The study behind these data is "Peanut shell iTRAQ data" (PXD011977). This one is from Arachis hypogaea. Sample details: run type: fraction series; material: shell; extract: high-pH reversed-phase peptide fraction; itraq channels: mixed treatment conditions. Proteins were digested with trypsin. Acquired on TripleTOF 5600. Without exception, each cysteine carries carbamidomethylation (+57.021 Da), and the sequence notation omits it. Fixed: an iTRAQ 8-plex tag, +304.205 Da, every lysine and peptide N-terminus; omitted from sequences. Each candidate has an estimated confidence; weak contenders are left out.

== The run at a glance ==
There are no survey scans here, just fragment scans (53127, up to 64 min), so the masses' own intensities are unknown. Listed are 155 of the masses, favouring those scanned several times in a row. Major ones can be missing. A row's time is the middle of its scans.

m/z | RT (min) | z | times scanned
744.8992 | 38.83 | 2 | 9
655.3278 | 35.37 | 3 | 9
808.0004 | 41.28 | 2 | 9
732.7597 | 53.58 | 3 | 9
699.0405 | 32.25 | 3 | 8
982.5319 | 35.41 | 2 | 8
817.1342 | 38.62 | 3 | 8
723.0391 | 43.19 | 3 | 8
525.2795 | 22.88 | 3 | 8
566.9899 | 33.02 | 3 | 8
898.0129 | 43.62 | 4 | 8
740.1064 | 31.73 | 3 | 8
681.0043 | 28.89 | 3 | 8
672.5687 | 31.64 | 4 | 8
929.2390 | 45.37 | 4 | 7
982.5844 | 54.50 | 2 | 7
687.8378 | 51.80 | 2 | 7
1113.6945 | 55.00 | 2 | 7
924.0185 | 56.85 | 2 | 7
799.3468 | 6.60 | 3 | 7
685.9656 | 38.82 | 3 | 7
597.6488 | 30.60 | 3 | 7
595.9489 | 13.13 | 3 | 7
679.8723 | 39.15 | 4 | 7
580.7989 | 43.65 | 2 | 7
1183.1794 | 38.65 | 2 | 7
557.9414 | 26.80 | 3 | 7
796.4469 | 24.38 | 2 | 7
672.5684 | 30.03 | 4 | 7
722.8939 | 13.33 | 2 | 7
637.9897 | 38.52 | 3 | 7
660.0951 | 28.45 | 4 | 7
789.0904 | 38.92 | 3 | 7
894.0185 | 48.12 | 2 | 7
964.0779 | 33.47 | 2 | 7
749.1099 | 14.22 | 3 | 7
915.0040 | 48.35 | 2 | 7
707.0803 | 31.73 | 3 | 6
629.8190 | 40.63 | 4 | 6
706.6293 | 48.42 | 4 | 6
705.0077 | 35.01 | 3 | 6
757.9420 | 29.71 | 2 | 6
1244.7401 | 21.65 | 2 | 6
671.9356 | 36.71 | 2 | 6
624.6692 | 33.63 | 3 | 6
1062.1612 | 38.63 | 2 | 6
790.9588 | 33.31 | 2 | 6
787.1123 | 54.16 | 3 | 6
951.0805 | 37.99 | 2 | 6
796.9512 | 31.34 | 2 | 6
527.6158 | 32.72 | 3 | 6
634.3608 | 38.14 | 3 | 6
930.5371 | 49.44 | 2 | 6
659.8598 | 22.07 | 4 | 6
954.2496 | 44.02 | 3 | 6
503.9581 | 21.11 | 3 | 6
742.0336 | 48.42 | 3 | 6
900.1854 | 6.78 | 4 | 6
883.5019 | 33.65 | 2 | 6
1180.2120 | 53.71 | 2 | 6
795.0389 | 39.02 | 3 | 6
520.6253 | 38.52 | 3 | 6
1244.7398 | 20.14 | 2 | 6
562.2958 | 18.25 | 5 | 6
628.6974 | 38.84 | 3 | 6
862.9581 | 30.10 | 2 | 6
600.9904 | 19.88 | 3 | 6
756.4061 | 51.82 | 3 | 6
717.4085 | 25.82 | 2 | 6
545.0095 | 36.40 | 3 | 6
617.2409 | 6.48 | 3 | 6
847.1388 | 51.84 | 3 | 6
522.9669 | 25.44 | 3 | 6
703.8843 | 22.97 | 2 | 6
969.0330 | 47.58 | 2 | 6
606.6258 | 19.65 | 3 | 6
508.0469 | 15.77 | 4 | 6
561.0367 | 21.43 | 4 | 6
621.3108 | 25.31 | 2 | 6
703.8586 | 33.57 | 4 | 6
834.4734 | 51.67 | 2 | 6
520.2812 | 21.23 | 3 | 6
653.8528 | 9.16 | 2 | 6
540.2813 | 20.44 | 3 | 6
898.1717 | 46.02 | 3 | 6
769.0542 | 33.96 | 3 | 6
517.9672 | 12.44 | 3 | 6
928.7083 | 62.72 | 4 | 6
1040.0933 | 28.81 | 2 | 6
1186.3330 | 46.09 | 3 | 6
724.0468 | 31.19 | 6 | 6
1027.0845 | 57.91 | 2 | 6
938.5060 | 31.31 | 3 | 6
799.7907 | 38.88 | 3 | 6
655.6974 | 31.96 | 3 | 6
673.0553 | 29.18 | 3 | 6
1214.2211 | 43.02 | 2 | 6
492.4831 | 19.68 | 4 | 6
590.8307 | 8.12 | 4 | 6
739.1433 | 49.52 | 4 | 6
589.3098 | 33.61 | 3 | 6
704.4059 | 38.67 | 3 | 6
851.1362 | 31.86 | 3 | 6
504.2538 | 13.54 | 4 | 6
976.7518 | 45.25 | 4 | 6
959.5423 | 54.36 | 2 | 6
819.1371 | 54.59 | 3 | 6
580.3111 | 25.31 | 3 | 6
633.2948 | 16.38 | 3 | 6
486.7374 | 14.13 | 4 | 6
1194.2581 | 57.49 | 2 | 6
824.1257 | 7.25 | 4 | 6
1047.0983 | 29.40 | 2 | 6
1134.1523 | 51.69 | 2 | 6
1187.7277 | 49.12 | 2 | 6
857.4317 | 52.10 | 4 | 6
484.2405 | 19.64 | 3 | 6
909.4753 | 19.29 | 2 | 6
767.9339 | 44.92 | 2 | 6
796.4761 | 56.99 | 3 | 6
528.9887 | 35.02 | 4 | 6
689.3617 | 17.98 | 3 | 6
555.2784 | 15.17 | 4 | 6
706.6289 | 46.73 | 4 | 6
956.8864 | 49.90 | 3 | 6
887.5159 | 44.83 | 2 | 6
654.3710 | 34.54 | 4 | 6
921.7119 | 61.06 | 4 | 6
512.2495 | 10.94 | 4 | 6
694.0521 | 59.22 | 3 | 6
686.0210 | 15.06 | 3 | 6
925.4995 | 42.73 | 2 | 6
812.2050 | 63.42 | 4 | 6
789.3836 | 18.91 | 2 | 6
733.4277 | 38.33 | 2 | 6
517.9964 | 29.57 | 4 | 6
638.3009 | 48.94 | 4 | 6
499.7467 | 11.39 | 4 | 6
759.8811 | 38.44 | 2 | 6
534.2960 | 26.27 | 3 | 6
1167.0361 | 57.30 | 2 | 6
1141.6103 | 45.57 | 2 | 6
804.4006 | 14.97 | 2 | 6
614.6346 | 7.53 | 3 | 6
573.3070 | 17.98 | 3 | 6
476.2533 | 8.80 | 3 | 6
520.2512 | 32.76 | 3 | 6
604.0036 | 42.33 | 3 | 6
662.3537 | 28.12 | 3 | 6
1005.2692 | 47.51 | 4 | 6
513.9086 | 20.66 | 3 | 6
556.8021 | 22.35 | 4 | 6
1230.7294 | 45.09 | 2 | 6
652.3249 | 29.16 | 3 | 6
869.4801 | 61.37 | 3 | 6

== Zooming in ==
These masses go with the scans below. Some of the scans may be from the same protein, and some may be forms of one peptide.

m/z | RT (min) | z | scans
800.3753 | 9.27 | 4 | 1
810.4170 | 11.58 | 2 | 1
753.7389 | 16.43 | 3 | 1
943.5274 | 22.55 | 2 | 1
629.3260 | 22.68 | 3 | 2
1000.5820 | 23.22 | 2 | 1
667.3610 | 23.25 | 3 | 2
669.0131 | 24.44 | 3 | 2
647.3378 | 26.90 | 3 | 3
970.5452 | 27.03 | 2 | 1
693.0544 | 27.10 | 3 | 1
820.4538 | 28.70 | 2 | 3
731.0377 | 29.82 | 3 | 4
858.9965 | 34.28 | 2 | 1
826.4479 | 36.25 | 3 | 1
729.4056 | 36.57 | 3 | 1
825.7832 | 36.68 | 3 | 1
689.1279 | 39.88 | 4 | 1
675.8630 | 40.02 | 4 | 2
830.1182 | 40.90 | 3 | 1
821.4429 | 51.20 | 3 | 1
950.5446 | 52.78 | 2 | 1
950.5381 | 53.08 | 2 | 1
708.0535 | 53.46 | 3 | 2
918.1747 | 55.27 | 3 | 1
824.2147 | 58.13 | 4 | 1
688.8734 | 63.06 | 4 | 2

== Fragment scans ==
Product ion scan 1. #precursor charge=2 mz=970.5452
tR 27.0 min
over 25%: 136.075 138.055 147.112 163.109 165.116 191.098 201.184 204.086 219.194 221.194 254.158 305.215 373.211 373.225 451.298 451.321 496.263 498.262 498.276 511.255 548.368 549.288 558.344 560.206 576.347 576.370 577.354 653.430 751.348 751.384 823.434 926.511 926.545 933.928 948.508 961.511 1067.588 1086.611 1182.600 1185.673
First choice: EDVENLIEENK, 90%
Protein: Thioredoxin domain-containing protein (Ahy_A06g026174, A0A445CJP2)
Peak annotations:
* 305.215 = tag ion
* 451.321 = y(1)
* 549.288 = b(2)
* 823.434 = y(4)
* 961.511 = precursor-H2O++

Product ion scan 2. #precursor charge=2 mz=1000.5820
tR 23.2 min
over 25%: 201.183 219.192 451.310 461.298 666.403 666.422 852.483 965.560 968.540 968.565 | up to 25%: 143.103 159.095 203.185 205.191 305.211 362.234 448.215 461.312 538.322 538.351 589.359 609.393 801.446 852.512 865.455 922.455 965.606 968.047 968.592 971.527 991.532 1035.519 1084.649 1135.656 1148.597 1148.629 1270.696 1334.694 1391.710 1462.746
First choice: GVQM[Oxidation]EGLLWGASK, 99%
Protein: Translation elongation factor EF1B beta/delta subunit guanine nucleotide exchange domain-containing protein (Ahy_B09g095099, A0A444XCY9)
Peak annotations:
* 305.211 = tag ion
* 362.234 = b(1)
* 451.310 = y(1)
* 461.298 = b(2)
* 538.351 = y(2)
* 589.359 = b(3)
* 609.393 = y(3)
* 666.403 = y(4)
* 852.483 = y(5)
* 865.455 = b(5)
* 922.455 = b(6)
* 965.560 = y(6)
* 991.532 = precursor-H2O++
* 1035.519 = b(7)
* 1135.656 = y(8)
* 1148.629 = b(8)
* 1270.696 = b(9)-CH4SO
* 1334.694 = b(9)
* 1391.710 = b(10)
* 1462.746 = b(11)

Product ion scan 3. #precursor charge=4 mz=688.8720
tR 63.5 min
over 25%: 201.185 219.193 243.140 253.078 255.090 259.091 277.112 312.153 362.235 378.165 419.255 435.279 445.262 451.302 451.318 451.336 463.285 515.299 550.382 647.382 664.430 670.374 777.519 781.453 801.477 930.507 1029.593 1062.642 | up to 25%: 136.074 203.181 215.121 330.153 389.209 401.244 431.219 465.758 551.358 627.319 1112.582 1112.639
First choice: GTPQIEVTFEVDANGILNVK, 90%
Protein: Luminal-binding protein (Ahy_B03g064609, A0A444ZZY1)
Peak annotations:
* 362.235 = b(1)
* 378.165 = int TFE
* 435.279 = a(2)
* 451.318 = y(1)
* 463.285 = b(2)
* 550.382 = y(2)
* 664.430 = y(3)
* 670.374 = b(4)-H2O
* 777.519 = y(4)
* 801.477 = b(5)
* 930.507 = b(6)
* 1029.593 = b(7)
* 1112.639 = b(8)-H2O

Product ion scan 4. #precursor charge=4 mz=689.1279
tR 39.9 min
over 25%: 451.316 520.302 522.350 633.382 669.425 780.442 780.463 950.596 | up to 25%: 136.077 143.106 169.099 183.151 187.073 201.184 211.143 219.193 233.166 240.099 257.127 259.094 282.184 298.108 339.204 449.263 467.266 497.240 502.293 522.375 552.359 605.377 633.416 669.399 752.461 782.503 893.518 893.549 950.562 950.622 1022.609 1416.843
First choice: GSALFIEGEEPIQQPAIFAK, 99%
Protein: Ribokinase (Ahy_B08g091990, A0A444Y2Z5)
Peak annotations:
* 211.143 = int PI
* 259.094 = int EE
* 339.204 = int PIQ
* 449.263 = b(2)
* 451.316 = y(1)
* 502.293 = b(3)-H2O
* 520.302 = b(3)
* 522.350 = y(2)
* 633.382 = b(4)
* 669.425 = y(3)
* 752.461 = a(5)
* 780.463 = b(5)
* 782.503 = y(4)
* 893.549 = b(6)
* 950.596 = y(6)
* 1416.843 = y(10)

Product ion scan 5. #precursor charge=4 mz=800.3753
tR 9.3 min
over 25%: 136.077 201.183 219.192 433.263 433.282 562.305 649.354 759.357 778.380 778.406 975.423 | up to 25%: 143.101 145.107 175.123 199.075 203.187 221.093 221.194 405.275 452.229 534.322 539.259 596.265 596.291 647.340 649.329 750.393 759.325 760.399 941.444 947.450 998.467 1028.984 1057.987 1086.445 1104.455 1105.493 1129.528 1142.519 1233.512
First choice: GGGGGGGGGRSYGGGRGGGGGYGGGYGGGGGYGGGAR, 60%; or another sequence or form, 40%
Protein: Uncharacterized protein (Ahy_B03g067931, A0A445A8H5), if the peptide is right
Peak annotations:
* 136.077 = immonium Y
* 647.340 = b(6)
* 1028.984 = b(23)++
* 1104.455 = y(27)-NH3++
* 1142.519 = y(14)

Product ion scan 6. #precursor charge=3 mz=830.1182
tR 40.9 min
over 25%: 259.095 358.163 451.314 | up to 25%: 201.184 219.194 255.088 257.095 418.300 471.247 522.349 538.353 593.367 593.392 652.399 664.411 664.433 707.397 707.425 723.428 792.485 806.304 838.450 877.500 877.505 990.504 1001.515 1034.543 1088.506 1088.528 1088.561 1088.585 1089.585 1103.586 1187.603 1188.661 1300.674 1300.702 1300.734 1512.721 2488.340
First choice: LTGMPTESFEDIAQAAAK, 99%
Protein: a variant or close relative of Ribokinase (Ahy_B08g091990, A0A444Y2Z5)
Peak annotations:
* 418.300 = b(1)
* 451.314 = y(1)
* 522.349 = y(2)
* 593.392 = y(3)
* 664.433 = y(4)
* 707.397 = b(4)
* 792.485 = y(5)
* 1034.543 = b(7)
* 1103.586 = b(8)-H2O
* 1512.721 = b(11)

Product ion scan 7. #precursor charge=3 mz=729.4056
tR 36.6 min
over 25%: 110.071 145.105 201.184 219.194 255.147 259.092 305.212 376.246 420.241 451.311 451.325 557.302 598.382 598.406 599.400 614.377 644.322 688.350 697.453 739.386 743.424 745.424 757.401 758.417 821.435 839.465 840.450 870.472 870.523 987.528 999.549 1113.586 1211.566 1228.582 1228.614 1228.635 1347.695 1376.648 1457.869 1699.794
First choice: DHSLIENDFLVFK at M+1, 99%
Protein: TF-B3 domain-containing protein (Ahy_B06g086045, A0A444YWJ8)
Peak annotations:
* 110.071 = immonium H
* 305.212 = tag ion
* 420.241 = b(1)
* 451.325 = y(1)
* 557.302 = b(2)
* 598.382 = y(2)
* 644.322 = b(3)
* 688.350 = b(9)++
* 697.453 = y(3)
* 757.401 = b(4)
* 999.549 = b(6)
* 1113.586 = b(7)
* 1211.566 = b(8)-NH3
* 1228.614 = b(8)

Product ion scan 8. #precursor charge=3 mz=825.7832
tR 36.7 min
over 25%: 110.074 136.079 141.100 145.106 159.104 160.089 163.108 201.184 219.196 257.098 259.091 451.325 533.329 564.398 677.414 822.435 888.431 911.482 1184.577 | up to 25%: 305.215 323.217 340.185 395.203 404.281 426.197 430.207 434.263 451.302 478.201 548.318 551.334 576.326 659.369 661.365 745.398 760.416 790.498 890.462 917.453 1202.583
First choice: EAATYAFGSILEGPSPEK, 90%
Protein: Importin N-terminal domain-containing protein (Ahy_B03g064605, A0A444ZZX6)
Peak annotations:
* 305.215 = tag ion
* 434.263 = b(1)
* 451.325 = y(1)
* 576.326 = b(3)
* 659.369 = b(4)-H2O
* 677.414 = y(3)
* 822.435 = b(5)-H2O
* 911.482 = b(6)
* 1184.577 = b(9)-H2O
* 1202.583 = b(9)

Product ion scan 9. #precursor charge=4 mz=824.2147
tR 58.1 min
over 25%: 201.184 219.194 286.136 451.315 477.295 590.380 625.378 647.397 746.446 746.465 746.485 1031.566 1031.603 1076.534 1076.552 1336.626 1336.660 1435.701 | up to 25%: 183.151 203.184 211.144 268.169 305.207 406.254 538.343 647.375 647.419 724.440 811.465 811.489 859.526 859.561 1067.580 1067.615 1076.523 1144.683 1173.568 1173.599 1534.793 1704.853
First choice: TAIGVLGDLADTLGSSAGPLIQQSVSSK, 99%
Protein: Importin N-terminal domain-containing protein (Ahy_B03g064605, A0A444ZZX6)
Peak annotations:
* 211.144 = int PL
* 286.136 = int LGD
* 406.254 = b(1)
* 451.315 = y(1)
* 477.295 = b(2)
* 538.343 = y(2)
* 590.380 = b(3)
* 625.378 = y(3)
* 647.375 = y(9)++
* 647.397 = b(4)
* 724.440 = y(4)
* 746.465 = b(5)
* 811.489 = y(5)
* 859.561 = b(6)
* 1031.566 = y(18)-NH3++
* 1031.603 = b(8)
* 1067.615 = y(7)
* 1144.683 = b(9)

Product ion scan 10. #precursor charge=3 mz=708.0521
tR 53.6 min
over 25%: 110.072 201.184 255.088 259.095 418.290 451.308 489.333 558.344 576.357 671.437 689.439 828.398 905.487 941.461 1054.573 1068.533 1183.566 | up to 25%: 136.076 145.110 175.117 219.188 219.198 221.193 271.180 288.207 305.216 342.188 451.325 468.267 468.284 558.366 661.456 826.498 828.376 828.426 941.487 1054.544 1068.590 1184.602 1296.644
First choice: LASLHIDYPMLFELR, 99%
Protein: Ubiquitin fusion degradation protein (Ahy_B03g062462, A0A444ZU76)
Peak annotations:
* 110.072 = immonium H
* 136.076 = immonium Y
* 175.117 = y(1)
* 418.290 = b(1)
* 489.333 = b(2)
* 558.344 = b(3)-H2O
* 576.357 = b(3)
* 671.437 = b(4)-H2O
* 689.439 = b(4)
* 826.498 = b(5)
* 905.487 = y(7)
* 1068.533 = y(8)
* 1183.566 = y(9)
* 1296.644 = y(10)

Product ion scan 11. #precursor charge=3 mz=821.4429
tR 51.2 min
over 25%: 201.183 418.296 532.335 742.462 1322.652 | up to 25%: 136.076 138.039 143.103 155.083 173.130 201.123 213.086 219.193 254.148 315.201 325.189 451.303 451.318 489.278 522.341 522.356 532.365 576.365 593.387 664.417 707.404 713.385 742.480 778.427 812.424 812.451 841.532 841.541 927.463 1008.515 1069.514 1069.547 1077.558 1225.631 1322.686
First choice: LTGMATESFEDIAQAAAK, 90%
Protein: Ribokinase (Ahy_B08g091990, A0A444Y2Z5)
Peak annotations:
* 418.296 = b(1)
* 451.318 = y(1)
* 522.356 = y(2)
* 576.365 = b(3)
* 593.387 = y(3)
* 664.417 = y(4)
* 707.404 = b(4)
* 1008.515 = b(7)
* 1077.558 = b(8)-H2O
Apparently also in the isolation window: LNPLVTSLSLYDIAGTPGVAADVSHVNTR [z=4] - y(4) 489.278, b(2) 532.335, b(4) 742.480, b(5) 841.541, y(8) 927.463, y(12) 1225.631, y(13) 1322.686

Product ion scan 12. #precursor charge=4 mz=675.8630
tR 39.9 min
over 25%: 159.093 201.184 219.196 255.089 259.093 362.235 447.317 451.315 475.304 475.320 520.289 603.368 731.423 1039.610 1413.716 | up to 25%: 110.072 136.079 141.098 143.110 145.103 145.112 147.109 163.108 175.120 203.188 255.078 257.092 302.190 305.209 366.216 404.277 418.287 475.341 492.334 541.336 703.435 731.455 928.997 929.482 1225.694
First choice: GLQQLGDTAVGMWSKPTFR, 99%
Protein: Pyruvate kinase (DS421_19g676130, A0A6B9VHT6)
Peak annotations:
* 159.093 = immonium W
* 175.120 = y(1)
* 362.235 = b(1)
* 447.317 = a(2)
* 475.320 = b(2)
* 520.289 = y(4)
* 603.368 = b(3)
* 731.423 = b(4)
* 928.997 = y(14)++
* 1039.610 = y(6)
* 1225.694 = y(7)

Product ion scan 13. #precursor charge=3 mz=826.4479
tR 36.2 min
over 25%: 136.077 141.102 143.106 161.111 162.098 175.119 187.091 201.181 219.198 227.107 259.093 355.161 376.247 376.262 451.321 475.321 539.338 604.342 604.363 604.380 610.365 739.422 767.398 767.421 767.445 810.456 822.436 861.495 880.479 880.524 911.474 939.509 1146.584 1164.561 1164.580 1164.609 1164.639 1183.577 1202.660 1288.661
First choice: EAATYAFGSILEGPSPEK at M+2, 60%; or another sequence or form, 40%
Protein: Importin N-terminal domain-containing protein (Ahy_B03g064605, A0A444ZZX6), if the peptide is right
Peak annotations:
* 136.077 = immonium Y
* 451.321 = y(1)
* 822.436 = b(5)-H2O
* 861.495 = y(5)
* 911.474 = b(6)

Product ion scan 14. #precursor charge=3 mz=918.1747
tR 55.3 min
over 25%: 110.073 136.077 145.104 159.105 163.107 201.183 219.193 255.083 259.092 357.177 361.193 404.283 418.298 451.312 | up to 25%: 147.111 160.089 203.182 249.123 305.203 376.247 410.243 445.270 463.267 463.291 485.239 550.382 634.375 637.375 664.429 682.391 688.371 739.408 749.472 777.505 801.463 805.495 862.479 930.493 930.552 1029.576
The same neutral mass as scan 3, in a different charge state, but 8 min earlier. Shared peaks include scan 3's b(2), b(5), b(6), b(7), y(1), y(2), y(3) and y(4).
First choice: GTPQIEVTFEVDANGILNVK, 90%
Protein: Luminal-binding protein (Ahy_B03g064609, A0A444ZZY1)
Peak annotations:
* 445.270 = b(2)-H2O
* 451.312 = y(1)
* 463.291 = b(2)
* 550.382 = y(2)
* 664.429 = y(3)
* 777.505 = y(4)
* 801.463 = b(5)
* 862.479 = y(13)++
* 930.493 = b(6)
* 1029.576 = b(7)

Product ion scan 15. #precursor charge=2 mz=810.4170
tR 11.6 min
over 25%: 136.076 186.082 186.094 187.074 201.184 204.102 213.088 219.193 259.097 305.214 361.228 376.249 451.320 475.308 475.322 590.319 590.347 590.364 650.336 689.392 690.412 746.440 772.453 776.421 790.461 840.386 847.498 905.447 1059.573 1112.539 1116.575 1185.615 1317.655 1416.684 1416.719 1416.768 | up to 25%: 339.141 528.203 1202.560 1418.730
First choice: AVDVTGPDGSNVQG, 99%
Protein: Uncharacterized protein (Ahy_B03g067931, A0A445A8H5)
Peak annotations:
* 187.074 = y(2)-NH3
* 204.102 = y(2)
* 213.088 = int PD
* 305.214 = tag ion
* 376.249 = b(1)
* 475.322 = b(2)
* 590.347 = b(3)
* 772.453 = b(5)-H2O
* 790.461 = b(5)
* 847.498 = b(6)
* 1059.573 = b(8)
* 1116.575 = b(9)
* 1185.615 = b(10)-H2O
* 1317.655 = b(11)
* 1416.719 = b(12)

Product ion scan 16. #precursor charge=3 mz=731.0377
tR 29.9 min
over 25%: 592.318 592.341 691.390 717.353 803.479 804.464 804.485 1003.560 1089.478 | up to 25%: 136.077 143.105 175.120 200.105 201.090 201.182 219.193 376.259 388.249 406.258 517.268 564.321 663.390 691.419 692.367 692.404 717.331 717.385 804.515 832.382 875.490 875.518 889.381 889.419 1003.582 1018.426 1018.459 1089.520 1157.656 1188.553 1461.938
First choice: TGEVIAQVAEGDAEDINR, 99%
Protein: aldehyde dehydrogenase (NAD(+)) (Ahy_B01g054897, A0A445AUI1)
Peak annotations:
* 175.120 = y(1)
* 200.105 = int AQ
* 201.090 = int AE
* 406.258 = b(1)
* 517.268 = y(4)
* 564.321 = a(3)
* 592.318 = b(3)
* 691.390 = b(4)
* 717.353 = y(6)
* 804.485 = b(5)
* 832.382 = y(7)
* 875.518 = b(6)
* 1003.582 = b(7)
* 1018.459 = y(9)
* 1089.478 = y(10)
* 1188.553 = y(11)

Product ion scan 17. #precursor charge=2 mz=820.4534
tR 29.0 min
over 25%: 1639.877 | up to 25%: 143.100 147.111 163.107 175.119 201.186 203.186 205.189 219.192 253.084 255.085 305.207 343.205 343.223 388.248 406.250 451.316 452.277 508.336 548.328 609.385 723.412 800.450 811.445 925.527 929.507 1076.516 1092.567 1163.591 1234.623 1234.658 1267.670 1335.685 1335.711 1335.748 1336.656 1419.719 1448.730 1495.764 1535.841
First choice: TAAYEALNEVVR, 90%
Protein: Importin N-terminal domain-containing protein (Ahy_B03g064605, A0A444ZZX6)
Peak annotations:
* 175.119 = y(1)
* 548.328 = b(3)
* 800.450 = y(7)
* 811.445 = precursor-H2O++
* 929.507 = y(8)
* 1092.567 = y(9)
* 1163.591 = y(10)
* 1234.658 = y(11)
* 1267.670 = b(9)
* 1448.730 = b(11)-NH3

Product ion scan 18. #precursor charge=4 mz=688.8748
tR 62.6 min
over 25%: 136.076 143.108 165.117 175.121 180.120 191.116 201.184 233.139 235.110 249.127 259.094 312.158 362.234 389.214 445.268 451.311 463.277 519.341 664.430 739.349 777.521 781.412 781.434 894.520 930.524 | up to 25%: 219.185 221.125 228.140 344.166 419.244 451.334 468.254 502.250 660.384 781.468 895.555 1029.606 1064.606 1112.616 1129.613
Same precursor as scan 3. Shared peaks include scan 3's b(1), b(2), b(6), b(7), y(1), y(3) and y(4).
First choice: GTPQIEVTFEVDANGILNVK, 90%
Protein: Luminal-binding protein (Ahy_B03g064609, A0A444ZZY1)
Peak annotations:
* 362.234 = b(1)
* 445.268 = b(2)-H2O
* 451.311 = y(1)
* 463.277 = b(2)
* 664.430 = y(3)
* 777.521 = y(4)
* 930.524 = b(6)
* 1029.606 = b(7)
* 1112.616 = b(8)-H2O

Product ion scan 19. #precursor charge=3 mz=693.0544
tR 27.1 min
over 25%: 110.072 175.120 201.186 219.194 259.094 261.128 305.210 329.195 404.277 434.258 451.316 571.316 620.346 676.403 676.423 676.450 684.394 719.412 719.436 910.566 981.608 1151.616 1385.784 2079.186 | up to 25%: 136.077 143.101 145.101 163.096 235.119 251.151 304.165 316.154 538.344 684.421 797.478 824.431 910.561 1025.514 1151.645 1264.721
First choice: VSEVFAVDIHPGAK, 99%
Protein: serine O-acetyltransferase (Ahy_B07g088804, A0A444YFK6)
Peak annotations:
* 110.072 = immonium H
* 305.210 = tag ion
* 404.277 = b(1)
* 451.316 = y(1)
* 620.346 = b(3)
* 676.423 = y(4)
* 719.412 = b(4)
* 1151.616 = b(8)
* 1264.721 = b(9)

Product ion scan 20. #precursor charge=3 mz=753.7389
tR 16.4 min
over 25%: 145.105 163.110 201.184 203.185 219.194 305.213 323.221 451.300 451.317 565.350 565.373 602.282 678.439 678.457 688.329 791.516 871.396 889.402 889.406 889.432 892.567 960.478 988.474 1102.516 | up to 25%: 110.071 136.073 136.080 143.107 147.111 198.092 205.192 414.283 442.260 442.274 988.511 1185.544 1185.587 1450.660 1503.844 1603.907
First choice: HMDGSGVNTYTLINK at M+1, 99%
Protein: Catalase (Ahy_A07g034852, A0A445CCX1)
Peak annotations:
* 110.071 = immonium H
* 136.073 = immonium Y
* 414.283 = a(1)
* 442.260 = int TLIN
* 442.274 = b(1)
* 451.317 = y(1)
* 565.350 = y(2)
* 602.282 = b(9)++
* 678.439 = y(3)
* 688.329 = b(3)
* 791.516 = y(4)
* 871.396 = b(6)-H2O
* 889.406 = b(6)
* 892.567 = y(5)
* 960.478 = a(7)
* 988.474 = b(7)
* 1102.516 = b(8)
* 1185.544 = b(9)-H2O
* 1450.660 = b(11)-NH3

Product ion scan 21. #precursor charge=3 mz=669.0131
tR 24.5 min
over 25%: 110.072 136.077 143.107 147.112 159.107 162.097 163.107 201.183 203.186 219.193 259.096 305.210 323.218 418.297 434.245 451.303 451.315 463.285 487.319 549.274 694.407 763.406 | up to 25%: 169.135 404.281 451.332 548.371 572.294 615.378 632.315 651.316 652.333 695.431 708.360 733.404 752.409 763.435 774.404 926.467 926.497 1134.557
First choice: EDTLYFTHGWK, 98%
Protein: TF-B3 domain-containing protein (Ahy_B06g086045, A0A444YWJ8)
Peak annotations:
* 110.072 = immonium H
* 136.077 = immonium Y
* 305.210 = tag ion
* 434.245 = b(1)
* 451.315 = y(1)
* 549.274 = b(2)
* 632.315 = b(3)-H2O
* 694.407 = y(3)
* 763.406 = b(4)
* 926.467 = b(5)

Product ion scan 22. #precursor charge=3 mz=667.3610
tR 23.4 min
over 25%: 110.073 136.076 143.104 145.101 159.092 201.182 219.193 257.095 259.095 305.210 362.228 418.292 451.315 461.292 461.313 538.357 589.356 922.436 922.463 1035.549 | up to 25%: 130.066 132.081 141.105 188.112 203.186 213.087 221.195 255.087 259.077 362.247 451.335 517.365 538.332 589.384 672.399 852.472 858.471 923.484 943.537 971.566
The same neutral mass as scan 2, at another charge and at about the same time. Recurring here: scan 2's b(1), b(2), b(3), b(6), y(1), y(2) and y(5).
First choice: GVQM[Oxidation]EGLLWGASK, 99%
Protein: Translation elongation factor EF1B beta/delta subunit guanine nucleotide exchange domain-containing protein (Ahy_B09g095099, A0A444XCY9)
Peak annotations:
* 159.092 = immonium W
* 305.210 = tag ion
* 362.228 = b(1)
* 451.315 = y(1)
* 461.292 = b(2)
* 538.357 = y(2)
* 589.356 = b(3)
* 852.472 = y(5)
* 922.463 = b(6)
* 1035.549 = b(7)

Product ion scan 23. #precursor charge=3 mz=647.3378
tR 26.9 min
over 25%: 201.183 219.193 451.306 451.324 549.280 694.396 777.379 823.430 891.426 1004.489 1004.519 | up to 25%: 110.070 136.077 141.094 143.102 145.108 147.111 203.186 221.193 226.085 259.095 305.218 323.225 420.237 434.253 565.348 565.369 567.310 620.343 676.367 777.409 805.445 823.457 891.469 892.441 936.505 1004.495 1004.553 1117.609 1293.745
First choice: EDVENLIEENK, 99%
Protein: Thioredoxin domain-containing protein (Ahy_A06g026174, A0A445CJP2)
Peak annotations:
* 434.253 = b(1)
* 451.324 = y(1)
* 549.280 = b(2)
* 565.369 = y(2)
* 694.396 = y(3)
* 777.379 = b(4)
* 805.445 = y(4)-H2O
* 823.457 = y(4)
* 891.426 = b(5)
* 1004.519 = b(6)
* 1117.609 = b(7)

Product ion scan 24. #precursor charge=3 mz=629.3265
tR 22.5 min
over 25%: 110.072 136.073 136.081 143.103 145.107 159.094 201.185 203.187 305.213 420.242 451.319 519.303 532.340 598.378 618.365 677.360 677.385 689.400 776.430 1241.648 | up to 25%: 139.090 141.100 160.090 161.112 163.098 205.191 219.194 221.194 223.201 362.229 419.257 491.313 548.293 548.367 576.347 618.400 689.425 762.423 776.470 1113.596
First choice: DVVAWHTQQQASIV, 60%; or another sequence or form, 40%
Protein: 1-(5-phosphoribosyl)-5-[(5-phosphoribosylamino)methylideneamino] imidazole-4-carboxamide isomerase HISN3, chloroplastic (Ahy_A02g009809, A0A445EIG0), if the peptide is right
Peak annotations:
* 110.072 = immonium H
* 159.094 = immonium W
* 305.213 = tag ion
* 420.242 = b(1)
* 491.313 = a(2)
* 519.303 = b(2)
* 548.293 = b(7)-H2O++
* 618.365 = b(3)
* 689.425 = b(4)
* 1113.596 = b(7)
* 1241.648 = b(8)

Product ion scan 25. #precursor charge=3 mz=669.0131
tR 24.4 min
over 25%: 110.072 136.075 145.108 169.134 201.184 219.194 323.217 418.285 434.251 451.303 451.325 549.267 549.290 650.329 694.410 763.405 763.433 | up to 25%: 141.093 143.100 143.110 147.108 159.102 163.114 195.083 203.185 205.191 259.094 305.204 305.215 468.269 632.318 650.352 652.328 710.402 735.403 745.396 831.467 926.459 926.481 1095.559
Same precursor as scan 21 and at about the same time. Shared peaks include scan 21's b(1), b(4), b(5), y(1) and y(3).
First choice: EDTLYFTHGWK, 99%
Protein: TF-B3 domain-containing protein (Ahy_B06g086045, A0A444YWJ8)
Peak annotations:
* 110.072 = immonium H
* 136.075 = immonium Y
* 434.251 = b(1)
* 451.325 = y(1)
* 549.290 = b(2)
* 632.318 = b(3)-H2O
* 650.329 = b(3)
* 694.410 = y(3)
* 745.396 = b(4)-H2O
* 763.405 = b(4)
* 831.467 = y(4)
* 926.481 = b(5)

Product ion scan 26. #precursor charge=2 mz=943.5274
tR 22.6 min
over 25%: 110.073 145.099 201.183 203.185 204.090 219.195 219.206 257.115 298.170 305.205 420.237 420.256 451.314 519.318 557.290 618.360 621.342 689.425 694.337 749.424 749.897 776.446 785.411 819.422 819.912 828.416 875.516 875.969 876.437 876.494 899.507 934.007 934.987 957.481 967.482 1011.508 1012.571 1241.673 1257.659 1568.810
First choice: DVVAWHTQQQASIV, 45%; or another sequence or form, 55%
Protein: 1-(5-phosphoribosyl)-5-[(5-phosphoribosylamino)methylideneamino] imidazole-4-carboxamide isomerase HISN3, chloroplastic (Ahy_A02g009809, A0A445EIG0), if the peptide is right
Peak annotations:
* 110.073 = immonium H
* 420.237 = b(1)
* 519.318 = b(2)
* 621.342 = b(8)++
* 689.425 = b(4)
* 819.422 = b(12)-H2O++
* 819.912 = b(12)-NH3++
* 828.416 = b(12)++
* 875.969 = b(13)-H2O++
* 876.437 = b(13)-NH3++
* 934.987 = precursor-NH3++
* 1011.508 = y(9)
* 1012.571 = b(6)
* 1241.673 = b(8)
* 1568.810 = b(11)

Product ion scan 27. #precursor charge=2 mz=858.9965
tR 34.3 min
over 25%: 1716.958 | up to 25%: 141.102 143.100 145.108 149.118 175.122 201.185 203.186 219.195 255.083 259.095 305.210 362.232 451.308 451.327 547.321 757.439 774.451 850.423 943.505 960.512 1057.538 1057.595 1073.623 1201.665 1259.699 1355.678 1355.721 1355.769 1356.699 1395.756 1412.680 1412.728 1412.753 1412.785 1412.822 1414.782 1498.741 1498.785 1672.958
First choice: GPGGALWNIGLTTR, 90%
Protein: TF-B3 domain-containing protein (Ahy_B06g086045, A0A444YWJ8)
Peak annotations:
* 175.122 = y(1)
* 305.210 = tag ion
* 362.232 = b(1)
* 547.321 = y(5)
* 757.439 = b(6)
* 774.451 = y(7)
* 943.505 = y(8)-NH3
* 960.512 = y(8)
* 1073.623 = y(9)
* 1201.665 = y(11)
* 1355.721 = y(13)
* 1716.958 = precursor

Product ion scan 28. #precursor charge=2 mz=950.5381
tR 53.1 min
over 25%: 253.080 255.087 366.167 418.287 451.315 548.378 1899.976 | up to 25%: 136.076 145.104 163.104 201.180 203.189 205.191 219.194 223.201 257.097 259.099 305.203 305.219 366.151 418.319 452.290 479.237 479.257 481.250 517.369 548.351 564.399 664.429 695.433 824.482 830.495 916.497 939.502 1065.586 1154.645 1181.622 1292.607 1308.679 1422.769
First choice: FMSFVIFNGTK at M+1, 15%; or FMSFVIFN[Deamidated]GTK, 10%; or SSPAGGFNNTVLK, 5%; or another sequence or form, 70%
Protein: DRBM domain-containing protein (Ahy_B03g063009, A0A444ZVY1), if the peptide is right
Peak annotations (top candidate):
* 451.315 = y(1)
* 452.290 = b(1)
* 916.497 = b(5)

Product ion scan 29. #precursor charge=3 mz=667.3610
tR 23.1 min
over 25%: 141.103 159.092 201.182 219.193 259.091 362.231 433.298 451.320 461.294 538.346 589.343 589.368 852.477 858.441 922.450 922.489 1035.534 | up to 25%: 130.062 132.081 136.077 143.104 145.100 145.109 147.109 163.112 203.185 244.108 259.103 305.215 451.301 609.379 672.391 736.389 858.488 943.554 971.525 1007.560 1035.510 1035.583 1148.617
Same precursor as scan 22 and at about the same time. Shared peaks include that scan's b(1), b(2), b(6), b(7), y(1), y(2) and y(5).
First choice: GVQM[Oxidation]EGLLWGASK, 99%
Protein: Translation elongation factor EF1B beta/delta subunit guanine nucleotide exchange domain-containing protein (Ahy_B09g095099, A0A444XCY9)
Peak annotations:
* 159.092 = immonium W
* 362.231 = b(1)
* 433.298 = a(2)
* 451.320 = y(1)
* 461.294 = b(2)
* 538.346 = y(2)
* 609.379 = y(3)
* 672.391 = b(4)-CH4SO
* 736.389 = b(4)
* 852.477 = y(5)
* 922.450 = b(6)
* 1035.534 = b(7)
* 1148.617 = b(8)

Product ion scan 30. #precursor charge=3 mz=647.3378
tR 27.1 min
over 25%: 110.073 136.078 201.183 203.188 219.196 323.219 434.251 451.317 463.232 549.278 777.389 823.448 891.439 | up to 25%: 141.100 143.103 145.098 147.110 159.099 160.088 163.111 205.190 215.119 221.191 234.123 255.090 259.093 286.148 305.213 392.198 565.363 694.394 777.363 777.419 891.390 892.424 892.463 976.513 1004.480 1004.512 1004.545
The same precursor as scan 23 and at about the same time. The peaks in common include scan 23's b(2), b(4), b(5), b(6), y(1), y(2), y(3) and y(4).
First choice: EDVENLIEENK, 99%
Protein: Thioredoxin domain-containing protein (Ahy_A06g026174, A0A445CJP2)
Peak annotations:
* 305.213 = tag ion
* 434.251 = b(1)
* 451.317 = y(1)
* 549.278 = b(2)
* 565.363 = y(2)
* 694.394 = y(3)
* 777.389 = b(4)
* 823.448 = y(4)
* 891.439 = b(5)
* 976.513 = a(6)
* 1004.512 = b(6)

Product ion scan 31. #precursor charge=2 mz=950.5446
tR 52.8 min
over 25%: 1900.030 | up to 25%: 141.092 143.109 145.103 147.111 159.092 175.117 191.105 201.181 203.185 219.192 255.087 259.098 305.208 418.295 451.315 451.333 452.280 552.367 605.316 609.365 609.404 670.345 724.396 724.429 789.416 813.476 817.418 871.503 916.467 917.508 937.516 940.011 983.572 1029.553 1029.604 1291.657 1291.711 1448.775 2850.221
First choice: FMSFVIFNGTK at M+1, 60%; or FMSFVIFN[Deamidated]GTK, 40%
Protein: DRBM domain-containing protein (Ahy_B03g063009, A0A444ZVY1)
Peak annotations (top candidate):
* 451.315 = y(1)
* 452.280 = b(1)
* 552.367 = y(2)
* 670.345 = b(3)
* 724.396 = y(10)++
* 817.418 = b(4)
* 983.572 = y(6)
* 1448.775 = b(10)

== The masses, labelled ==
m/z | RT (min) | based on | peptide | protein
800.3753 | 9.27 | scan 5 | GGGGGGGGGRSYGGGRGGGGGYGGGYGGGGGYGGGAR (uncertain) | Uncharacterized protein (A0A445A8H5), if the peptide is right
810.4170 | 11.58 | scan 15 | AVDVTGPDGSNVQG | Uncharacterized protein (A0A445A8H5)
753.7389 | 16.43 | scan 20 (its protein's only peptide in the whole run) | HMDGSGVNTYTLINK at M+1 | Catalase (A0A445CCX1) (rests on one peptide)
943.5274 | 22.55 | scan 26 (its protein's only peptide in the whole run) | DVVAWHTQQQASIV (only a guess) | 1-(5-phosphoribosyl)-5-[(5-phosphoribosylamino)methylideneamino] imidazole-4-carboxamide isomerase HISN3, chloroplastic (A0A445EIG0), if the peptide is right (rests on one peptide)
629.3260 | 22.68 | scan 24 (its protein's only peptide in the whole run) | DVVAWHTQQQASIV (uncertain) | 1-(5-phosphoribosyl)-5-[(5-phosphoribosylamino)methylideneamino] imidazole-4-carboxamide isomerase HISN3, chloroplastic (A0A445EIG0), if the peptide is right (rests on one peptide)
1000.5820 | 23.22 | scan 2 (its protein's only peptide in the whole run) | GVQM[Oxidation]EGLLWGASK | Translation elongation factor EF1B beta/delta subunit guanine nucleotide exchange domain-containing protein (A0A444XCY9) (rests on one peptide)
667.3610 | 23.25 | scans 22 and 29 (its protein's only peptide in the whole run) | GVQM[Oxidation]EGLLWGASK | Translation elongation factor EF1B beta/delta subunit guanine nucleotide exchange domain-containing protein (A0A444XCY9) (rests on one peptide)
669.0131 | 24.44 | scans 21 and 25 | EDTLYFTHGWK | TF-B3 domain-containing protein (A0A444YWJ8)
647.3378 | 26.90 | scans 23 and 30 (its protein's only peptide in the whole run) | EDVENLIEENK | Thioredoxin domain-containing protein (A0A445CJP2) (rests on one peptide)
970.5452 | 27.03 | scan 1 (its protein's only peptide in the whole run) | EDVENLIEENK | Thioredoxin domain-containing protein (A0A445CJP2) (rests on one peptide)
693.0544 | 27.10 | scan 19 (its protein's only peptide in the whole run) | VSEVFAVDIHPGAK | serine O-acetyltransferase (A0A444YFK6) (rests on one peptide)
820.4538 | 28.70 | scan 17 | TAAYEALNEVVR | Importin N-terminal domain-containing protein (A0A444ZZX6)
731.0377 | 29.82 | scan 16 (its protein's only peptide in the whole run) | TGEVIAQVAEGDAEDINR | aldehyde dehydrogenase (NAD(+)) (A0A445AUI1) (rests on one peptide)
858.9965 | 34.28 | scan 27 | GPGGALWNIGLTTR | TF-B3 domain-containing protein (A0A444YWJ8)
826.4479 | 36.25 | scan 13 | EAATYAFGSILEGPSPEK at M+2 (uncertain) | Importin N-terminal domain-containing protein (A0A444ZZX6), if the peptide is right
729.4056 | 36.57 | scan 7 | DHSLIENDFLVFK at M+1 | TF-B3 domain-containing protein (A0A444YWJ8)
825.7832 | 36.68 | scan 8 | EAATYAFGSILEGPSPEK | Importin N-terminal domain-containing protein (A0A444ZZX6)
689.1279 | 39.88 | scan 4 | GSALFIEGEEPIQQPAIFAK | Ribokinase (A0A444Y2Z5)
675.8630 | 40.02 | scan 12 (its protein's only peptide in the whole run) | GLQQLGDTAVGMWSKPTFR | Pyruvate kinase (A0A6B9VHT6) (rests on one peptide)
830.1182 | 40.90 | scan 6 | LTGMPTESFEDIAQAAAK | a variant or close relative of Ribokinase (A0A444Y2Z5)
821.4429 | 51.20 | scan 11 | LTGMATESFEDIAQAAAK | Ribokinase (A0A444Y2Z5)
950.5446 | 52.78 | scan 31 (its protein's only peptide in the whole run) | FMSFVIFNGTK at M+1 (uncertain) | DRBM domain-containing protein (A0A444ZVY1) (rests on one peptide)
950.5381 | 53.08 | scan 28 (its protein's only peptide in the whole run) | FMSFVIFNGTK at M+1 (only a guess) | DRBM domain-containing protein (A0A444ZVY1), if the peptide is right (rests on one peptide)
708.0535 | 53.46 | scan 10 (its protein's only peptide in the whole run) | LASLHIDYPMLFELR | Ubiquitin fusion degradation protein (A0A444ZU76) (rests on one peptide)
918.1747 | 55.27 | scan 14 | GTPQIEVTFEVDANGILNVK | Luminal-binding protein (A0A444ZZY1)
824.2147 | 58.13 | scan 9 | TAIGVLGDLADTLGSSAGPLIQQSVSSK | Importin N-terminal domain-containing protein (A0A444ZZX6)
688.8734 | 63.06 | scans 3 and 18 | GTPQIEVTFEVDANGILNVK | Luminal-binding protein (A0A444ZZY1)

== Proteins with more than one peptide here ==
- Scans 4, 6 and 11: 3 peptides of Ribokinase (Ahy_B08g091990, A0A444Y2Z5) or of its close relatives.
- Scans 7, 21, 25 and 27: 3 peptides of TF-B3 domain-containing protein (Ahy_B06g086045, A0A444YWJ8). These scans cover residues 61-85 and 90-102 of its 468 residues.
- Scans 8, 9 and 17: 3 peptides of Importin N-terminal domain-containing protein (Ahy_B03g064605, A0A444ZZX6). These scans cover residues 467-484, 607-618 and 894-921 of its 952 residues. Scan 13 may belong here too.